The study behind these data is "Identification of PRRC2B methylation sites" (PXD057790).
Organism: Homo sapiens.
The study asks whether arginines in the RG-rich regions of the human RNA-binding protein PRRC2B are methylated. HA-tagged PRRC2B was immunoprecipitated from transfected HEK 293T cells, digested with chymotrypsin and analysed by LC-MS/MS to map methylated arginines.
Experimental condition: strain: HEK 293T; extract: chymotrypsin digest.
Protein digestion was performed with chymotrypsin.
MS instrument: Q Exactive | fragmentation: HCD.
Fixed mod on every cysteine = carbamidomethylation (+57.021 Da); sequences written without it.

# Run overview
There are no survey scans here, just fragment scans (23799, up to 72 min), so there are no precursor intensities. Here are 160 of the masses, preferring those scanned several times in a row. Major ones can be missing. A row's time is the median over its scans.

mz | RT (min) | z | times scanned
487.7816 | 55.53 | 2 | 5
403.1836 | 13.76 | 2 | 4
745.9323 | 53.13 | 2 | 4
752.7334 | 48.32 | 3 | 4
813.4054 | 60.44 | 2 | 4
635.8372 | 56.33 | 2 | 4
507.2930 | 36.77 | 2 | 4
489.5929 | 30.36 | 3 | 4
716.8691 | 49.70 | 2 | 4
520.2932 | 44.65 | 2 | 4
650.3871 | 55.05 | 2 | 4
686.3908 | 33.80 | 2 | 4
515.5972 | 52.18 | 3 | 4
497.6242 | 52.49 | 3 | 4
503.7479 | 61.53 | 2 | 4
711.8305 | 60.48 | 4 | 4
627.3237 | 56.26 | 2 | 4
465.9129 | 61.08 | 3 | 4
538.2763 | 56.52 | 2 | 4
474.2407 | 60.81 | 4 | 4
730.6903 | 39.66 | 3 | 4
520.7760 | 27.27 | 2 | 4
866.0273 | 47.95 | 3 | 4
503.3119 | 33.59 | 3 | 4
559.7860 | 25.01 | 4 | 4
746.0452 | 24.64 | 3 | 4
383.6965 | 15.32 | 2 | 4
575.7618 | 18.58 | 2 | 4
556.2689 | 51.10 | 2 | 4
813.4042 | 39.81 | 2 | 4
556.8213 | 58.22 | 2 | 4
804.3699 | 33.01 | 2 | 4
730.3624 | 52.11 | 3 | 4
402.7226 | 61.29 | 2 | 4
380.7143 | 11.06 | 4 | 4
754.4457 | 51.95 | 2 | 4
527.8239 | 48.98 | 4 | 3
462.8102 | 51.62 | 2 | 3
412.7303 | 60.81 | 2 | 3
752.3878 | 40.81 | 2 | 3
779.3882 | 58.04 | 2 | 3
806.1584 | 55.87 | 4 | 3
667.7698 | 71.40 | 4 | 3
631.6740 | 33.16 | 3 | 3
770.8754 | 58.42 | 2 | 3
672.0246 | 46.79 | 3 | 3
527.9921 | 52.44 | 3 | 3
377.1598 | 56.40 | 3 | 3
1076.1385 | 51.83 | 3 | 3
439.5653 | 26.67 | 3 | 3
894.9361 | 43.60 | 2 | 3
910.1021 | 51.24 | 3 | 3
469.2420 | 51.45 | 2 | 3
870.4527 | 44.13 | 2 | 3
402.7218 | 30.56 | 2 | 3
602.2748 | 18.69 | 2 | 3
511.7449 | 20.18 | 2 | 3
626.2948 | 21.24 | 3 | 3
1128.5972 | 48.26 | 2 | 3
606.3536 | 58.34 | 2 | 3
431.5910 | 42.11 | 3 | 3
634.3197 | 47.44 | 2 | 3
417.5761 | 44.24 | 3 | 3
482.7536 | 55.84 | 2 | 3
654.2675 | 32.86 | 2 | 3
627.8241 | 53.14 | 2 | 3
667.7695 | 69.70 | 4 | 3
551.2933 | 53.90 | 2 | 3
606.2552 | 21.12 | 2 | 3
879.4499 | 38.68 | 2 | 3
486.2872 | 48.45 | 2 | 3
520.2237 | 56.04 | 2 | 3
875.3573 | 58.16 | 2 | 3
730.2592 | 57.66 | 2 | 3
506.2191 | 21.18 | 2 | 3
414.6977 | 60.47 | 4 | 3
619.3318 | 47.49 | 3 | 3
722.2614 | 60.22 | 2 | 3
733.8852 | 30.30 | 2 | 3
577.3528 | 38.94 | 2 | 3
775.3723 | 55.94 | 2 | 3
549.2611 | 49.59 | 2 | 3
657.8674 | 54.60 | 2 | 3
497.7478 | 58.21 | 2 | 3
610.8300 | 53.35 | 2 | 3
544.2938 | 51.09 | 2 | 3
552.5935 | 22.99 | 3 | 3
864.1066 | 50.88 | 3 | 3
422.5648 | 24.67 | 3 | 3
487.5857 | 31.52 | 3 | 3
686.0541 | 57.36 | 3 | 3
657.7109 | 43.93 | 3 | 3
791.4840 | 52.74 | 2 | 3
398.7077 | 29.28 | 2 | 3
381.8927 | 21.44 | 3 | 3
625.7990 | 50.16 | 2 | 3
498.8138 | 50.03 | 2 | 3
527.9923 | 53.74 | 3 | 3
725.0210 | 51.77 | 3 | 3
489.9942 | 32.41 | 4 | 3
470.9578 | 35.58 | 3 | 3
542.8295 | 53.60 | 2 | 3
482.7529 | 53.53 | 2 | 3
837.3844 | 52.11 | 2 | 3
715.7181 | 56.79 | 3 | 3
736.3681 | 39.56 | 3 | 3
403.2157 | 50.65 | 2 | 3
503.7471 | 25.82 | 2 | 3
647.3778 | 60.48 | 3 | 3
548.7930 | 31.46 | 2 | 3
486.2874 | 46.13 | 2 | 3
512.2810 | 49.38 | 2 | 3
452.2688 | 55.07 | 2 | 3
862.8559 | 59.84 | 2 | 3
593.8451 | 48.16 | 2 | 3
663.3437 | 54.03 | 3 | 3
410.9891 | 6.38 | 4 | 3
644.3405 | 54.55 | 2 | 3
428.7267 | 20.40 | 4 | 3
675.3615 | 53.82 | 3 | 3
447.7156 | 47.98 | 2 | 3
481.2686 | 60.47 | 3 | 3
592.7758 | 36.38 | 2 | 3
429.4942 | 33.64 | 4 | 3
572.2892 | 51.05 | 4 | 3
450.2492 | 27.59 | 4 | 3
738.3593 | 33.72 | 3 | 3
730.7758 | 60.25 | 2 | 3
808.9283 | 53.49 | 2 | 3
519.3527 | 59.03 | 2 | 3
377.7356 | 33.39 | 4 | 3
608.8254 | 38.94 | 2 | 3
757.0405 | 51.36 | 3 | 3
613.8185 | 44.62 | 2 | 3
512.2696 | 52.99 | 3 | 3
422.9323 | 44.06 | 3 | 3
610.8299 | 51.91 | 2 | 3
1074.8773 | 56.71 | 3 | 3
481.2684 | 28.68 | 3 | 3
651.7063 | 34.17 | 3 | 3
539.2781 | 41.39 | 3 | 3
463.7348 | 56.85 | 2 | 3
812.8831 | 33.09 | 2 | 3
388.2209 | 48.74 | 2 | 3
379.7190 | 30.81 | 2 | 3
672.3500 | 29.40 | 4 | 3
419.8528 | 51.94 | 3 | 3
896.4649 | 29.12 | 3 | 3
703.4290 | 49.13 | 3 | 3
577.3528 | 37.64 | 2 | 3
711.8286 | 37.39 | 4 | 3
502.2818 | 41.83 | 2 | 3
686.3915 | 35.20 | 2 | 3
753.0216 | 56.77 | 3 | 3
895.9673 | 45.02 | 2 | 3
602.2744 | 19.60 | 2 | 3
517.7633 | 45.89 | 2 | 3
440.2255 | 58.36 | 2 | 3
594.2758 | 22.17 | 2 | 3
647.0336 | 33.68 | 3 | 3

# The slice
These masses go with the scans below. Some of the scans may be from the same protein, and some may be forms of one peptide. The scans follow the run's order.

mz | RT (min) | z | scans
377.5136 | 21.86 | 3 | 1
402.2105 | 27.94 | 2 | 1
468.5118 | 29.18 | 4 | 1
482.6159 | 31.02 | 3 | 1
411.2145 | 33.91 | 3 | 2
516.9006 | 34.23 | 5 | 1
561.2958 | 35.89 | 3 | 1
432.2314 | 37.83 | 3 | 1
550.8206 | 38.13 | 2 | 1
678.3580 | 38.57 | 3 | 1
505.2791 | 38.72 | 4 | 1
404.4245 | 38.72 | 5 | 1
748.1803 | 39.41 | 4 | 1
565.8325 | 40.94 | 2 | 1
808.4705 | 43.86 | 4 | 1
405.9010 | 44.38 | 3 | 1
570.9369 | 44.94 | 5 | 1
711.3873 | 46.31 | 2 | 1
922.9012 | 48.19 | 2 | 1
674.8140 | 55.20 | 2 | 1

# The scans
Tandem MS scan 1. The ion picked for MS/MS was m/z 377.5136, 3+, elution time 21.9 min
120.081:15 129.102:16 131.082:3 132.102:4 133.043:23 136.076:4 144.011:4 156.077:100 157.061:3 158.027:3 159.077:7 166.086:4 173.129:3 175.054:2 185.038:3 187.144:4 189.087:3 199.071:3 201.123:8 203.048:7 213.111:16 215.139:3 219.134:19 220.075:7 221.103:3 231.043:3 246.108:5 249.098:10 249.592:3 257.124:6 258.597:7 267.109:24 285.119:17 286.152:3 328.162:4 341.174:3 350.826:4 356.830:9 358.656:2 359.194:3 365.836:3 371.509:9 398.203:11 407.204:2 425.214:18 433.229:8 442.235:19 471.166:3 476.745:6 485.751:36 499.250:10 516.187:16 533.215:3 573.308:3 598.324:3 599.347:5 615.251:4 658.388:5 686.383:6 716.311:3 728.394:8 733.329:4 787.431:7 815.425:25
Likeliest peptide: CSERVTIEH (99%)
From: Serine/arginine-rich splicing factor 5 (SRSF5, Q13243)
Peaks accounted for: {"y1": 156.077, "y2": 285.119, "y3": 398.203, "y4": 499.250, "y5": 598.324, "y7(2+)": 442.235, "y8(2+)": 485.751, "b4": 533.215, "b4(2+)": 267.109, "b6": 733.329, "y7-18(2+)": 433.229, "y8-18(2+)": 476.745, "b4-17": 516.187, "b4-17(2+)": 258.597, "b5-17": 615.251, "b6-17(2+)": 358.656, "a1": 133.043, "a2": 220.075, "p-18(3+)": 371.509, "int. VT-28": 173.129, "int. TI-28": 187.144, "int. VT": 201.123, "int. TI": 215.139, "int. ER": 286.152}

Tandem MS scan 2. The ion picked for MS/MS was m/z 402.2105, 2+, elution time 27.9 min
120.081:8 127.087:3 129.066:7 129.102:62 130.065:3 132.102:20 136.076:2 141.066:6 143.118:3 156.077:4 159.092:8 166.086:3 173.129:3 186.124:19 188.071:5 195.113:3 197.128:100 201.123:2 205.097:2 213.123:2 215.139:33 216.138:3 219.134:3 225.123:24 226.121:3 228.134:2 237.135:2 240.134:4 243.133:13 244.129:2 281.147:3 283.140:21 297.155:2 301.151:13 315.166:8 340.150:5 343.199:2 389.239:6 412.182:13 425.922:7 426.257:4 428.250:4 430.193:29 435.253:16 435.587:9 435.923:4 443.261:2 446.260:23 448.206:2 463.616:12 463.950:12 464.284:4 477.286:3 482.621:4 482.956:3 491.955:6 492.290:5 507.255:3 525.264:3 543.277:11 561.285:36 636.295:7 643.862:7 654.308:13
Likeliest peptide: ELDGKEL (95%)
From: Serine/arginine-rich splicing factor 5 (SRSF5, Q13243)
Peaks accounted for: {"y1": 132.102, "y3": 389.239, "y4": 446.260, "y5": 561.285, "y5(2+)": 281.147, "b2": 243.133, "b5": 543.277, "y4-18": 428.250, "b2-18": 225.123, "b3-18": 340.150, "b5-18": 525.264, "b6-18": 654.308, "a2": 215.139, "int. GKE-18": 297.155, "int. DGK": 301.151, "int. GKE": 315.166, "int. DGKE": 430.193}

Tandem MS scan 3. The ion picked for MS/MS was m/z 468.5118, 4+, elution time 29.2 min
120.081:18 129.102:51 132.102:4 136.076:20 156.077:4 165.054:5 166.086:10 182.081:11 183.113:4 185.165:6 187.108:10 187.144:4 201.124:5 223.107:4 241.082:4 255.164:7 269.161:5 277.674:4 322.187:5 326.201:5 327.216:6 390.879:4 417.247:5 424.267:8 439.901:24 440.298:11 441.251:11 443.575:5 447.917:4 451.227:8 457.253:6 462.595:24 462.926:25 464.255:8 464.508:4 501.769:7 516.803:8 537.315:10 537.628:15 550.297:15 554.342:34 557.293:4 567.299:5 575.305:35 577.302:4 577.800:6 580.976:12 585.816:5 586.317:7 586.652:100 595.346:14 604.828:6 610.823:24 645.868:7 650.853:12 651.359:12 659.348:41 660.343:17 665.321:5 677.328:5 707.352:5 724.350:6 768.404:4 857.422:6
Likeliest peptide: IGRLNPAAREKDVERF (99%)
From: Serine/arginine-rich splicing factor 5 (SRSF5, Q13243)
Peaks accounted for: {"y1": 166.086, "y2": 322.187, "y3": 451.227, "y4": 550.297, "y5": 665.321, "y9(2+)": 575.305, "y10(2+)": 610.823, "y11(2+)": 659.348, "y11(3+)": 439.901, "y15(3+)": 586.652, "b3": 327.216, "b4": 440.298, "b5": 554.342, "b5(2+)": 277.674, "b6(2+)": 326.201, "b12(3+)": 441.251, "b5-17": 537.315, "b5-17(2+)": 269.161, "b11-17(2+)": 595.346, "p-17(4+)": 464.255, "imm. F": 120.081, "p-17(4+) M+1": 464.508}

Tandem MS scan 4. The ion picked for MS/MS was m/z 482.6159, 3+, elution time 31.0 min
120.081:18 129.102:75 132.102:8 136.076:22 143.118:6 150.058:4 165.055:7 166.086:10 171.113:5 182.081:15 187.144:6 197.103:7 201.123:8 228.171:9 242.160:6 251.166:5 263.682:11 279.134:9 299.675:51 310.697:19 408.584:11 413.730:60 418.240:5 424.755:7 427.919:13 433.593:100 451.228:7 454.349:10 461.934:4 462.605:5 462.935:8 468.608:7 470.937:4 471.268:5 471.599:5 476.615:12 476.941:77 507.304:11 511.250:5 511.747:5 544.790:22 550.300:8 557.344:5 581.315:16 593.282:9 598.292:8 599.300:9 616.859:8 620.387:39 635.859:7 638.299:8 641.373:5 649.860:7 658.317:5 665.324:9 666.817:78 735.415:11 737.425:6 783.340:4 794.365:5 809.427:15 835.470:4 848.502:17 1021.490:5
Likeliest peptide: GRIRDIDLKRGF (99%)
From: Serine/arginine-rich splicing factor 5 (SRSF5, Q13243)
Peaks accounted for: {"y1": 166.086, "y4": 507.304, "y5": 620.387, "y5(2+)": 310.697, "y6": 735.415, "y7": 848.502, "y7(2+)": 424.755, "y10(2+)": 616.859, "b4(2+)": 242.160, "b5(2+)": 299.675, "b7(2+)": 413.730, "b2-17": 197.103, "b5-17": 581.315, "b7-17": 809.427, "p-18(3+)": 476.615, "p-17(3+)": 476.941, "imm. F": 120.081}

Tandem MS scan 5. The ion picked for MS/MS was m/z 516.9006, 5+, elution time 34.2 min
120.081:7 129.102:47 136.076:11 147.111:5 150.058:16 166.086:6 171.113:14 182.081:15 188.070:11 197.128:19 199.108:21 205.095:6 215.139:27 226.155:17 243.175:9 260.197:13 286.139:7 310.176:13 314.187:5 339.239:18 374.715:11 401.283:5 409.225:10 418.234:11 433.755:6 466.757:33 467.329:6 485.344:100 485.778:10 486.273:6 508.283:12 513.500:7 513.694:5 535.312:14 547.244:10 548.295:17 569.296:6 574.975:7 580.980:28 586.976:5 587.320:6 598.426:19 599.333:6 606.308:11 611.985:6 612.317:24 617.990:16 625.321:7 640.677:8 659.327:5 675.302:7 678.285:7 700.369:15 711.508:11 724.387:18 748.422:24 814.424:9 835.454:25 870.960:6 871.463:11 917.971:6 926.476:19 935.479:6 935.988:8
Likeliest peptide: EITEQRKIDQKAVDSQILPKIK (90%)
From: Large ribosomal subunit protein eL6 (RPL6, Q02878)
Peaks accounted for: {"y1": 147.111, "y2": 260.197, "y4": 485.344, "y4(2+)": 243.175, "y5": 598.426, "y6": 711.508, "b15(2+)": 871.463, "b16(2+)": 935.479, "y1-18": 129.102, "y4-18": 467.329, "b9-18(2+)": 548.295, "b10-18(2+)": 612.317, "b16-18(2+)": 926.476, "a2": 215.139, "p-17(5+)": 513.500, "int. AVD": 286.139, "int. LPK": 339.239, "b16(2+) M+1": 935.988}

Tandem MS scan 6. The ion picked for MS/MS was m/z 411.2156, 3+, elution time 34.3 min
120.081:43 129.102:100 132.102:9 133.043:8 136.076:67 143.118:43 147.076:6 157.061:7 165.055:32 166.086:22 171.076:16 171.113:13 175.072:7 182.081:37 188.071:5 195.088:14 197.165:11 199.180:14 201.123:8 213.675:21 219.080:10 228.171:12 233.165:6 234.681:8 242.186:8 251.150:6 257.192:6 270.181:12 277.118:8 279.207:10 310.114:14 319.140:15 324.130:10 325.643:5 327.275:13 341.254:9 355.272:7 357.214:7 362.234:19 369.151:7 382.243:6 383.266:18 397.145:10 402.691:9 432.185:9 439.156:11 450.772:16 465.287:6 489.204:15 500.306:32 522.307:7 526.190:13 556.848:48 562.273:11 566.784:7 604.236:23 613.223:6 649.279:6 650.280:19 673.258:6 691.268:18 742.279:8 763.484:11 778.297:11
Likeliest peptide: VKLISSDGHEF (99%)
From: Elongin-C (ELOC, Q15369)
Peaks accounted for: {"y1": 166.086, "y3": 432.185, "y4": 489.204, "y5": 604.236, "y6": 691.268, "y7": 778.297, "y10(2+)": 566.784, "b2": 228.171, "b3": 341.254, "y2-18": 277.118, "y6-18": 673.258, "imm. F": 120.081}

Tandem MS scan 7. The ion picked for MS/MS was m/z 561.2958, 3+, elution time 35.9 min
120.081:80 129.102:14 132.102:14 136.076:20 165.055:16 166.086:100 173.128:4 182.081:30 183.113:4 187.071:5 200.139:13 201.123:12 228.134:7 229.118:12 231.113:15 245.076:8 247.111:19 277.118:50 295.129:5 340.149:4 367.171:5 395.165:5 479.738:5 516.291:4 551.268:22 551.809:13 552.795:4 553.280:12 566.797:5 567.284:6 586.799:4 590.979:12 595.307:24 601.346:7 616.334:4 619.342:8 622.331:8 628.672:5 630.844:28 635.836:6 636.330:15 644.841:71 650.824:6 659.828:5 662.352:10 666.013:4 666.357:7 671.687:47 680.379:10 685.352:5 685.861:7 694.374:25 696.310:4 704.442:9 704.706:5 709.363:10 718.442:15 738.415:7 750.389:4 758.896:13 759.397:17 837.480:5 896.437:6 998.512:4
Likeliest peptide: ADAHRPKLNEGVVEF (98%)
From: Serine/arginine-rich splicing factor 5 (SRSF5, Q13243)
Peaks accounted for: {"y1": 166.086, "y2": 295.129, "b2": 187.071, "b4": 395.165, "b5": 551.268, "b10(2+)": 566.797, "b11(2+)": 595.307, "b12(2+)": 644.841, "b13(2+)": 694.374, "b14(2+)": 758.896, "y2-18": 277.118, "b11-17(2+)": 586.799, "b12-18(2+)": 635.836, "b12-17(2+)": 636.330, "b13-17(2+)": 685.861, "b14-17(2+)": 750.389, "a4": 367.171, "int. LN-28": 200.139, "int. VE-28": 201.123, "int. LN": 228.134, "int. VE": 229.118, "imm. F": 120.081, "b14(2+) M+1": 759.397}

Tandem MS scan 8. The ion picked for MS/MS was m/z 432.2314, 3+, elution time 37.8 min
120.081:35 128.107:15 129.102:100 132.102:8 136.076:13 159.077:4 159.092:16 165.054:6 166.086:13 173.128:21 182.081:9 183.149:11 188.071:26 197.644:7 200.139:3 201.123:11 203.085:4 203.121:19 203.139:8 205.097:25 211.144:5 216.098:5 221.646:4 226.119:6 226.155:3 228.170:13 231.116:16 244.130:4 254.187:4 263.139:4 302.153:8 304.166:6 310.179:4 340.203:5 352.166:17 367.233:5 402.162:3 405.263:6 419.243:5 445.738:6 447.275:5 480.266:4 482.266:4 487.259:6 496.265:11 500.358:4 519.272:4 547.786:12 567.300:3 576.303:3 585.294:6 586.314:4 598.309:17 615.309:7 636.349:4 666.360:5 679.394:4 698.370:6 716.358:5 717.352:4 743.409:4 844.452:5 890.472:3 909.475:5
Likeliest peptide: VTGGADKSVKFW (99%)
From: WD repeat-containing protein 3 (WDR3, Q9UNX4)
Peaks accounted for: {"y1": 205.097, "y2": 352.166, "y3": 480.266, "y5": 666.360, "y7": 909.475, "y9(2+)": 519.272, "y10(2+)": 547.786, "y11(2+)": 598.309, "b2": 201.123, "b8": 716.358, "a2": 173.128, "int. TGG": 216.098, "imm. F": 120.081, "imm. W": 159.092}

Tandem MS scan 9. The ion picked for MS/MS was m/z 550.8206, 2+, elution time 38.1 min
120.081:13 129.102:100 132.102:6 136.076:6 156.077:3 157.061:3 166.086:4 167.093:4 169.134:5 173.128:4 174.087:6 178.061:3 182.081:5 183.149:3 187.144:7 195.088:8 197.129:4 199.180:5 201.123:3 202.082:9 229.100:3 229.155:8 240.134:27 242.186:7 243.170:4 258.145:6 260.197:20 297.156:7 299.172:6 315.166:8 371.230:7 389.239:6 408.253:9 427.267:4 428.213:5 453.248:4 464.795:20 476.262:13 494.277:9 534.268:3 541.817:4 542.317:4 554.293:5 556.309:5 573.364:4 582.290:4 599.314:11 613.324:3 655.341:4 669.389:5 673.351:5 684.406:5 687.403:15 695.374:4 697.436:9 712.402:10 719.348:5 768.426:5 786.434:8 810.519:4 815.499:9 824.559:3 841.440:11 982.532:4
Likeliest peptide: GDLKNAIEKL (99%)
From: Serine/arginine-rich splicing factor 5 (SRSF5, Q13243)
Peaks accounted for: {"y1": 132.102, "y2": 260.197, "y3": 389.239, "y5": 573.364, "y6": 687.403, "y7": 815.499, "y7(2+)": 408.253, "y8(2+)": 464.795, "b6": 599.314, "b7": 712.402, "b8": 841.440, "y2-18": 242.186, "y2-17": 243.170, "y3-18": 371.230, "y6-18": 669.389, "b6-17": 582.290, "b7-17": 695.374, "b9-18(2+)": 476.262, "a3": 258.145, "a7": 684.406, "p-18(2+)": 541.817, "int. NAI": 299.172, "int. LKNA": 427.267, "int. NAIE": 428.213, "p-18(2+) M+1": 542.317}

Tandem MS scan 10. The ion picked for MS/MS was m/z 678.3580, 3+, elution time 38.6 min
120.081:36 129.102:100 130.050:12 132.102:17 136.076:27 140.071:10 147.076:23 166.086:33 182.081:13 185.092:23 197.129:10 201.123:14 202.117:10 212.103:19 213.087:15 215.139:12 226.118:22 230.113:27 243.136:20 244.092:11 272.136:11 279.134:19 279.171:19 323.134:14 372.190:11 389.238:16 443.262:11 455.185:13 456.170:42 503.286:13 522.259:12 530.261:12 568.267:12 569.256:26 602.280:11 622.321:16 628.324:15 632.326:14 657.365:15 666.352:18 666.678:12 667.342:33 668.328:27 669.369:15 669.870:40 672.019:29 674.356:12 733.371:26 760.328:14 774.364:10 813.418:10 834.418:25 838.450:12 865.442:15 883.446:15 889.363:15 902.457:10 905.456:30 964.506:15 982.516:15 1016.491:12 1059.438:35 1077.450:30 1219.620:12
Likeliest peptide: QTQDLVKSVQATTENKEL isolated at M+1 (99%)
From: Delta(3,5)-Delta(2,4)-dienoyl-CoA isomerase, mitochondrial (ECH1, Q13011)
Peaks accounted for: {"y1": 132.102, "y3": 389.238, "y4": 503.286, "y5": 632.326, "y6": 733.371, "y7": 834.418, "y8": 905.456, "y11": 1219.620, "y12(2+)": 674.356, "b2": 230.113, "y2-18": 243.136, "y9-17": 1016.491, "b2-18": 212.103, "b2-17": 213.087, "b4-18": 455.185, "b4-17": 456.170, "b5-18": 568.267, "b5-17": 569.256, "b6-18": 667.342, "b6-17": 668.328, "b8-17": 883.446, "b9-17": 982.516, "b15-18(2+)": 813.418, "a2": 202.117, "p-18(3+)": 672.019, "int. ENK": 372.190, "int. KSVQ": 443.262}

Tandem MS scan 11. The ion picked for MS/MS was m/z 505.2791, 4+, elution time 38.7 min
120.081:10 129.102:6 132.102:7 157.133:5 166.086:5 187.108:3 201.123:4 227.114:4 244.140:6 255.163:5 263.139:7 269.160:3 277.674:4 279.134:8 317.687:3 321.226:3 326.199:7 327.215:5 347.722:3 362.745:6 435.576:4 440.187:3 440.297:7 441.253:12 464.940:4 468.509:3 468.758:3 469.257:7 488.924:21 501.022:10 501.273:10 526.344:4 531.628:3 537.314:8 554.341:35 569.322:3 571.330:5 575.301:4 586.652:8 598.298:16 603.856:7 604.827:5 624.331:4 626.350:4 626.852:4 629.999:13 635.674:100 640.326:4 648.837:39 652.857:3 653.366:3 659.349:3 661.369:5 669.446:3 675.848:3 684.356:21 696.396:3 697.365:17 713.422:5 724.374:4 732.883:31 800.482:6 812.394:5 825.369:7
Compared with scan 3, the neutral mass is about 147.07 Da heavier. Shared peaks include that scan's b3, b4, b5, b5(2+), b6(2+), b12(3+) and y1. Moved by the same mass, divided by the ion's charge: that scan's y2 to 469.257 (y3 here), y3 to 598.298 (y4 here), y4 to 697.365 (y5 here), y5 to 812.394 (y6 here), y9(2+) to 648.837 (y10(2+) here).
Likeliest peptide: IGRLNPAAREKDVERFF (99%)
From: Serine/arginine-rich splicing factor 5 (SRSF5, Q13243)
Peaks accounted for: {"y1": 166.086, "y3": 469.257, "y4": 598.298, "y5": 697.365, "y6": 812.394, "y10(2+)": 648.837, "y11(2+)": 684.356, "y12(2+)": 732.883, "y12(3+)": 488.924, "y16(3+)": 635.674, "b3": 327.215, "b4": 440.297, "b5": 554.341, "b5(2+)": 277.674, "b6(2+)": 326.199, "b11(2+)": 603.856, "b12(2+)": 661.369, "b12(3+)": 441.253, "b15(3+)": 569.322, "y10-17(2+)": 640.326, "y11-17(2+)": 675.848, "y12-17(2+)": 724.374, "b5-17": 537.314, "b5-17(2+)": 269.160, "b6-17(2+)": 317.687, "b12-17(2+)": 652.857, "a5": 526.344, "p-17(4+)": 501.022, "imm. F": 120.081, "p-17(4+) M+1": 501.273}

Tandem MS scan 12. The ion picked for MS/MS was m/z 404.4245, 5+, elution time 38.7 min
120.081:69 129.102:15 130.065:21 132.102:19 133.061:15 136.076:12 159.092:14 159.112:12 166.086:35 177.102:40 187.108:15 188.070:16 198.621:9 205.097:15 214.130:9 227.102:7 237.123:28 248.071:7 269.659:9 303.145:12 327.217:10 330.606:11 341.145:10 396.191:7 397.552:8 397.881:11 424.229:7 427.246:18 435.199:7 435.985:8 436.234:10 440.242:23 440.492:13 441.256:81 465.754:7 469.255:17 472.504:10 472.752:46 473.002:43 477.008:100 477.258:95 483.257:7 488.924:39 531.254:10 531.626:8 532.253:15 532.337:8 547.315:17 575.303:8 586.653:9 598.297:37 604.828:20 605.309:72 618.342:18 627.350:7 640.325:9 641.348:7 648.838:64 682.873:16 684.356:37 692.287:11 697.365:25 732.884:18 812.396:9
The same neutral mass as scan 11, in a different charge state and at about the same time. The peaks in common include scan 11's y3, y4, y5, y6, y10(2+), y11(2+), y12(2+) and y12(3+).
Likeliest peptide: IGRLNPAAREKDVERFF (98%)
From: Serine/arginine-rich splicing factor 5 (SRSF5, Q13243)
Peaks accounted for: {"y1": 166.086, "y3": 469.255, "y4": 598.297, "y5": 697.365, "y6": 812.396, "y10(2+)": 648.838, "y11(2+)": 684.356, "y12(2+)": 732.884, "y12(3+)": 488.924, "b3": 327.217, "b16(3+)": 618.342, "y10-17(2+)": 640.325, "int. GRLN": 441.256, "imm. F": 120.081}

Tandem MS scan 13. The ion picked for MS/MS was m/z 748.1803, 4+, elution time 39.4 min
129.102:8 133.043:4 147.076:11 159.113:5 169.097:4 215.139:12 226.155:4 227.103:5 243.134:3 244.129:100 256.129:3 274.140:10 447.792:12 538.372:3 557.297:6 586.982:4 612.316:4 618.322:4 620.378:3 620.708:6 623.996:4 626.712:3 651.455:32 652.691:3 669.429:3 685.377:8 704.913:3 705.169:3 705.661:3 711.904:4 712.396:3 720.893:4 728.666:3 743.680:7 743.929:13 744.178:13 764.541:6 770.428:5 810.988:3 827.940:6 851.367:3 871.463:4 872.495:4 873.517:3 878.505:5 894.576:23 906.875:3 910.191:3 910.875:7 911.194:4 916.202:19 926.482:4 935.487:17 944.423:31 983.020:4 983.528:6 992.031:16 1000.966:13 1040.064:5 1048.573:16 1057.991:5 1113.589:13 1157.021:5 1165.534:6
Against scan 5, the neutral mass is about 409.23 Da heavier. Recurring here: scan 5's b15(2+) and b16(2+). Moved by the same mass, divided by the ion's charge: that scan's y2 to 669.429 (y6 here), y4 to 894.576 (y8 here), y4(2+) to 447.792 (y8(2+) here).
Likeliest peptide: EITEQRKIDQKAVDSQILPKIKAIPQ (99%)
From: Large ribosomal subunit protein eL6 (RPL6, Q02878)
Peaks accounted for: {"y1": 147.076, "y2": 244.129, "y6": 669.429, "y8": 894.576, "y8(2+)": 447.792, "y15(2+)": 810.988, "b2": 243.134, "b9": 1113.589, "b9(2+)": 557.297, "b11(2+)": 685.377, "b12(2+)": 720.893, "b13(2+)": 770.428, "b14(2+)": 827.940, "b15(2+)": 871.463, "b16(2+)": 935.487, "b16(3+)": 623.996, "b17(2+)": 992.031, "b18(2+)": 1048.573, "b23(3+)": 878.505, "b24(3+)": 916.202, "y2-17": 227.103, "b10-18(2+)": 612.316, "b16-18(2+)": 926.482, "b17-18(2+)": 983.020, "b18-17(2+)": 1040.064, "a2": 215.139, "p-18(4+)": 743.680, "p-17(4+)": 743.929, "int. PK": 226.155, "int. PKIKA": 538.372, "int. PKIKAI": 651.455, "p-17(4+) M+1": 744.178, "b17-18(2+) M+1": 983.528}

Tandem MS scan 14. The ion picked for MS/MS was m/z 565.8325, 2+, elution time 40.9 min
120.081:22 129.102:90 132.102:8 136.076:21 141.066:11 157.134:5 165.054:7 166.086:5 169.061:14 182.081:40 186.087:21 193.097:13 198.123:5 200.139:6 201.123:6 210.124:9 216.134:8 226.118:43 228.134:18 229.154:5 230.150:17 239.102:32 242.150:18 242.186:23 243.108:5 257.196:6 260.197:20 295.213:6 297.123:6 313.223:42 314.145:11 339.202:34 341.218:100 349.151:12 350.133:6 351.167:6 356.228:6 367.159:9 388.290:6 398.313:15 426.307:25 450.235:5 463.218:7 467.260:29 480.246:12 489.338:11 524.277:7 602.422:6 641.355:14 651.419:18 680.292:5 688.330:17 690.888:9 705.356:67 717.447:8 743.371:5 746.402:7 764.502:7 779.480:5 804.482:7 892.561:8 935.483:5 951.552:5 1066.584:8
Likeliest peptide: IKAIPQLQGY (99%)
From: Large ribosomal subunit protein eL6 (RPL6, Q02878)
Peaks accounted for: {"y1": 182.081, "y2": 239.102, "y3": 367.159, "y4": 480.246, "y6": 705.356, "b2": 242.186, "b3": 313.223, "b4": 426.307, "b6": 651.419, "b7": 764.502, "b8": 892.561, "y3-18": 349.151, "y3-17": 350.133, "y4-17": 463.218, "y6-17": 688.330, "b3-18": 295.213, "a4": 398.313, "int. IPQ": 339.202, "int. PQLQ": 467.260, "imm. Y": 136.076}

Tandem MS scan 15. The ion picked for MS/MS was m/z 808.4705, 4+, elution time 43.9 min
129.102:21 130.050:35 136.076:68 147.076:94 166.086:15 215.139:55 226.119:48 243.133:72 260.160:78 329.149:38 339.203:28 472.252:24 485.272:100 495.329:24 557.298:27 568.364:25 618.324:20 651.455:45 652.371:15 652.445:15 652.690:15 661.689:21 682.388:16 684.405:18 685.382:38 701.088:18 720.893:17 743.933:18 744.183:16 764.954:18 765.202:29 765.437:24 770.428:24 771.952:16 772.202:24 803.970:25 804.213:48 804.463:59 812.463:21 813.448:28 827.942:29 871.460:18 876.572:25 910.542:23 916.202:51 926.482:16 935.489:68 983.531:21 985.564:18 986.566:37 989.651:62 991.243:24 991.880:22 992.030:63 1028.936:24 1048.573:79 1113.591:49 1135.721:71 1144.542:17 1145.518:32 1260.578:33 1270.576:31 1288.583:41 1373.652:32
Compared with scan 13, this peptide measures about 241.16 Da heavier. Shared peaks include that scan's b13(2+), b14(2+), b15(2+), b16(2+), b17(2+), b18(2+), b24(3+) and y1. Shifted by that mass, divided by the ion's charge: scan 13's y8 to 1135.721 (y10 here), y8(2+) to 568.364 (y10(2+) here).
Likeliest peptide: EITEQRKIDQKAVDSQILPKIKAIPQLQ (90%)
From: Large ribosomal subunit protein eL6 (RPL6, Q02878)
Peaks accounted for: {"y1": 147.076, "y2": 260.160, "y4": 485.272, "y10": 1135.721, "y10(2+)": 568.364, "b2": 243.133, "b9": 1113.591, "b9(2+)": 557.298, "b11(2+)": 685.382, "b12(2+)": 720.893, "b13(2+)": 770.428, "b14(2+)": 827.942, "b15(2+)": 871.460, "b16(2+)": 935.489, "b17(2+)": 992.030, "b17(3+)": 661.689, "b18(2+)": 1048.573, "b24(3+)": 916.202, "b26(3+)": 991.243, "b27(3+)": 1028.936, "y1-17": 130.050, "y6-17": 652.371, "b16-18(2+)": 926.482, "a2": 215.139, "p-18(4+)": 803.970, "p-17(4+)": 804.213, "int. PQ": 226.119, "int. IPQ": 339.203, "int. PKIKAI": 651.455, "p-17(4+) M+1": 804.463}

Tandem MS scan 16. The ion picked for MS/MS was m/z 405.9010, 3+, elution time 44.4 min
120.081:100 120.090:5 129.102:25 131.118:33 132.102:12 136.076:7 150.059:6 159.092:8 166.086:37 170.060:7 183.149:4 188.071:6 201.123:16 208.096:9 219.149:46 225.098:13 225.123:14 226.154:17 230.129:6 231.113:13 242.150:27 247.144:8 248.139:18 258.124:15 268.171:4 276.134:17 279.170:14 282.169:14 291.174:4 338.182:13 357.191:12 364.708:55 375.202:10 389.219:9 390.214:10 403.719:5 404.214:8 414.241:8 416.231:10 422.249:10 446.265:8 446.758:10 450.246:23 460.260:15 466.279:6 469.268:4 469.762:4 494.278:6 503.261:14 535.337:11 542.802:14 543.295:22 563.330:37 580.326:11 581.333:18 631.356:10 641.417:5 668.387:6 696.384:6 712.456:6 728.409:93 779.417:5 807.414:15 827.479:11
Likeliest peptide: LQFVPKSHLF (99%)
From: WD repeat-containing protein 3 (WDR3, Q9UNX4)
Peaks accounted for: {"y1": 166.086, "y2": 279.170, "y3": 416.231, "y4": 503.261, "y5": 631.356, "y6": 728.409, "y6(2+)": 364.708, "y7": 827.479, "y7(2+)": 414.241, "b2": 242.150, "b3": 389.219, "b8(2+)": 469.268, "y9-18(2+)": 542.802, "y9-17(2+)": 543.295, "b2-17": 225.123, "b8-18(2+)": 460.260, "int. FV-28": 219.149, "int. SH": 225.098, "int. PK": 226.154, "int. FV": 247.144, "int. QF-28": 248.139, "int. QF": 276.134, "int. SHL": 338.182, "int. QFV": 375.202, "int. PKSH": 450.246, "int. KSHL": 466.279, "int. PKSHL": 563.330, "imm. F": 120.081}

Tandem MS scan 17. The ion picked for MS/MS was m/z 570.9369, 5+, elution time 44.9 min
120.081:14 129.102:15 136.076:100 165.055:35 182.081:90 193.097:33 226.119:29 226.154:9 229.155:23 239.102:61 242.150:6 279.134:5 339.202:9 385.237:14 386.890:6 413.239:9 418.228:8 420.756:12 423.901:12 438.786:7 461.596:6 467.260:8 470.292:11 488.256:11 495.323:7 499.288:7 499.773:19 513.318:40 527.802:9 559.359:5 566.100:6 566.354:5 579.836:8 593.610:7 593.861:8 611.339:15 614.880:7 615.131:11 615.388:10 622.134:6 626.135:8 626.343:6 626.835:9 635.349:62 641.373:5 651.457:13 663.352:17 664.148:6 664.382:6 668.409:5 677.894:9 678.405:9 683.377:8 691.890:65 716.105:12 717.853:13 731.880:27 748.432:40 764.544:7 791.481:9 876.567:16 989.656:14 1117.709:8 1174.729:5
Likeliest peptide: RKIDQKAVDSQILPKIKAIPQLQGY (99%)
From: Large ribosomal subunit protein eL6 (RPL6, Q02878)
Peaks accounted for: {"y1": 182.081, "y2": 239.102, "y12(2+)": 678.405, "y14(2+)": 791.481, "b4": 513.318, "b5": 641.373, "b6(2+)": 385.237, "b7(2+)": 420.756, "b8(2+)": 470.292, "b9(2+)": 527.802, "b11(2+)": 635.349, "b11(3+)": 423.901, "b12(2+)": 691.890, "b12(3+)": 461.596, "b13(2+)": 748.432, "b13(3+)": 499.288, "b19(3+)": 716.105, "b11-18(2+)": 626.343, "b11-17(2+)": 626.835, "b12-17(2+)": 683.377, "int. PQ": 226.119, "int. PK": 226.154, "int. QI": 242.150, "int. IPQ": 339.202, "int. PQLQ": 467.260, "int. PKIKAI": 651.457, "imm. Y": 136.076}

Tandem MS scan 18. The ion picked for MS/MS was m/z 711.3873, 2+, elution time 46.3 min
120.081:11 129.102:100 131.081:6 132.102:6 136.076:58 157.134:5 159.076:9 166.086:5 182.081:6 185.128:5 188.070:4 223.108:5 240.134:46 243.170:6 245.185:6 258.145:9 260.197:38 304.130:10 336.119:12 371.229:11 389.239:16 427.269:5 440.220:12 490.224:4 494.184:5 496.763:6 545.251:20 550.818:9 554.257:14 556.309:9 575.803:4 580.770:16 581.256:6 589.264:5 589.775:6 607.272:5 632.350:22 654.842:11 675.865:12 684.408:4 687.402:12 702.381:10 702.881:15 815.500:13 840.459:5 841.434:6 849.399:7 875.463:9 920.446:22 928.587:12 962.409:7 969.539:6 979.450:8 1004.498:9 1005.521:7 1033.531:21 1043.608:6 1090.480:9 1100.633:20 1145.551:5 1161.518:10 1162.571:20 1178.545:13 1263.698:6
Against scan 9, the neutral mass is about 321.13 Da heavier. Recurring here: that scan's y1, y2, y3, y6 and y7. Moved by the same mass: scan 9's b6 to 920.446 (b9 here), b7 to 1033.531 (b10 here), b8 to 1162.571 (b11 here).
Likeliest peptide: ASYGDLKNAIEKL (99%)
From: Serine/arginine-rich splicing factor 5 (SRSF5, Q13243)
Peaks accounted for: {"y1": 132.102, "y2": 260.197, "y3": 389.239, "y6": 687.402, "y7": 815.500, "y8": 928.587, "y9": 1043.608, "y10": 1100.633, "y10(2+)": 550.818, "y11": 1263.698, "y11(2+)": 632.350, "y12(2+)": 675.865, "b2": 159.076, "b5": 494.184, "b6": 607.272, "b9": 920.446, "b10": 1033.531, "b11": 1162.571, "y2-17": 243.170, "y3-18": 371.229, "b3-18": 304.130, "b6-18": 589.264, "b11-17": 1145.551, "a2": 131.081, "p-18(2+)": 702.381, "int. AI-28": 157.134, "int. AI": 185.128, "int. EK-18": 240.134, "int. EK": 258.145, "int. YGD": 336.119, "imm. Y": 136.076, "p-18(2+) M+1": 702.881}

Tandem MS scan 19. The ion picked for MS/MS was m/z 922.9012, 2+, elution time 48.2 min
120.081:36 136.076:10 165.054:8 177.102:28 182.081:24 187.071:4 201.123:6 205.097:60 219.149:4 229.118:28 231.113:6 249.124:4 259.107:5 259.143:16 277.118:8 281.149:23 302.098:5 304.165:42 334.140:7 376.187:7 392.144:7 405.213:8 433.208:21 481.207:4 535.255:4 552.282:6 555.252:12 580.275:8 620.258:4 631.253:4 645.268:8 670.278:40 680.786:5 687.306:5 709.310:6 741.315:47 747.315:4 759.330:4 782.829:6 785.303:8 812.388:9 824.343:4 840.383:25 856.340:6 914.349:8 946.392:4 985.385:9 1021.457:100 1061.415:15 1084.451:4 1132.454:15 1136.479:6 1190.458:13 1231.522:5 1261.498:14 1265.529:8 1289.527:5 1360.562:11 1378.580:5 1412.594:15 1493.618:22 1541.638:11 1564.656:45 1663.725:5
Likeliest peptide: GFVEFEDPRDADDAVY (99%)
From: Serine/arginine-rich splicing factor 5 (SRSF5, Q13243)
Peaks accounted for: {"y1": 182.081, "y2": 281.149, "y9": 1021.457, "y10": 1136.479, "y11": 1265.529, "y12": 1412.594, "y13": 1541.638, "b2": 205.097, "b3": 304.165, "b4": 433.208, "b5": 580.275, "b7": 824.343, "b12": 1378.580, "b13": 1493.618, "b13(2+)": 747.315, "b14": 1564.656, "b14(2+)": 782.829, "b15": 1663.725, "b12-18(2+)": 680.786, "a2": 177.102, "a4": 405.213, "a5": 552.282, "int. DA": 187.071, "int. VE-28": 201.123, "int. VE": 229.118, "int. EF-28": 249.124, "int. EF-18": 259.107, "int. EF": 277.118, "int. DAD": 302.098, "int. FVE": 376.187, "int. FED": 392.144, "int. PRDAD": 555.252, "int. PRDADD": 670.278, "imm. F": 120.081, "imm. Y": 136.076}

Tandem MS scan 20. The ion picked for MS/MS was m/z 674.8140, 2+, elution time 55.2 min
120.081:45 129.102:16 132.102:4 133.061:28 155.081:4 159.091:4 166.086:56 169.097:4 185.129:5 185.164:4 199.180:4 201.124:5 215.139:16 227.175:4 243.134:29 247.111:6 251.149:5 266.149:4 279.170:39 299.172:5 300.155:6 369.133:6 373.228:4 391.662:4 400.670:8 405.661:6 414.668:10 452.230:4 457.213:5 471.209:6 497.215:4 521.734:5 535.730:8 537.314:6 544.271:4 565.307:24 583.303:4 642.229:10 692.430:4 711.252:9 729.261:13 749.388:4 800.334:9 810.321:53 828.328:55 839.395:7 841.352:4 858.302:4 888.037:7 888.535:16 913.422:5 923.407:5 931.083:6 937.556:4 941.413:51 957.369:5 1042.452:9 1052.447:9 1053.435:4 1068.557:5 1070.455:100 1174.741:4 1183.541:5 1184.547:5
Likeliest peptide: ACHGTDSVLELF (99%)
From: WD repeat-containing protein 3 (WDR3, Q9UNX4)
Peaks accounted for: {"y1": 166.086, "y2": 279.170, "b3": 369.133, "b6": 642.229, "b7": 729.261, "b8": 828.328, "b8(2+)": 414.668, "b9": 941.413, "b9(2+)": 471.209, "b10": 1070.455, "b10(2+)": 535.730, "b11": 1183.541, "b7-18": 711.252, "b8-18": 810.321, "b8-18(2+)": 405.661, "b9-18": 923.407, "b10-18": 1052.447, "a8": 800.334, "a9": 913.422, "int. LE-28": 215.139, "int. LE": 243.134, "imm. F": 120.081, "b11 M+1": 1184.547}

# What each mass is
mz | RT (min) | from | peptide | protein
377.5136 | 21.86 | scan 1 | CSERVTIEH | SRSF5
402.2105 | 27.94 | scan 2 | ELDGKEL | SRSF5
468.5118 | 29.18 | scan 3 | IGRLNPAAREKDVERF | SRSF5
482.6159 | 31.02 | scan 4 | GRIRDIDLKRGF | SRSF5
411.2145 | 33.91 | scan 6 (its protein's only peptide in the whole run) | VKLISSDGHEF | ELOC (rests on one peptide)
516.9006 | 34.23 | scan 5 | EITEQRKIDQKAVDSQILPKIK | RPL6
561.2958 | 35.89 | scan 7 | ADAHRPKLNEGVVEF | SRSF5
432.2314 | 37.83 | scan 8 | VTGGADKSVKFW | WDR3
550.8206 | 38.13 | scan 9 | GDLKNAIEKL | SRSF5
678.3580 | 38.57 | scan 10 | QTQDLVKSVQATTENKEL isolated at M+1 | ECH1
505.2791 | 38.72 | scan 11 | IGRLNPAAREKDVERFF | SRSF5
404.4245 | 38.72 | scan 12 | IGRLNPAAREKDVERFF | SRSF5
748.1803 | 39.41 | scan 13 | EITEQRKIDQKAVDSQILPKIKAIPQ | RPL6
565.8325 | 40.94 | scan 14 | IKAIPQLQGY | RPL6
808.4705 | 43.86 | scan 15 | EITEQRKIDQKAVDSQILPKIKAIPQLQ | RPL6
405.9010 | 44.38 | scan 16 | LQFVPKSHLF | WDR3
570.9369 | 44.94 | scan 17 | RKIDQKAVDSQILPKIKAIPQLQGY | RPL6
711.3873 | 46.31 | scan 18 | ASYGDLKNAIEKL | SRSF5
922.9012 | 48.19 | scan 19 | GFVEFEDPRDADDAVY | SRSF5
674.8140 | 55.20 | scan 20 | ACHGTDSVLELF | WDR3

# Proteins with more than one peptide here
- Scans 1, 2, 3, 4, 7, 9, 11, 12, 18 and 19: 9 peptides of Serine/arginine-rich splicing factor 5 (SRSF5, Q13243). These scans cover residues 8-24, 28-71 and 137-164 of its 272 residues.
- Scans 5, 13, 14, 15 and 17: 5 peptides of Large ribosomal subunit protein eL6 (RPL6, Q02878). These scans cover residues 241-270 of its 288 residues.
- Scans 8, 16 and 20: 3 peptides of WD repeat-containing protein 3 (WDR3, Q9UNX4). These scans cover residues 295-306, 512-523 and 639-648 of its 943 residues.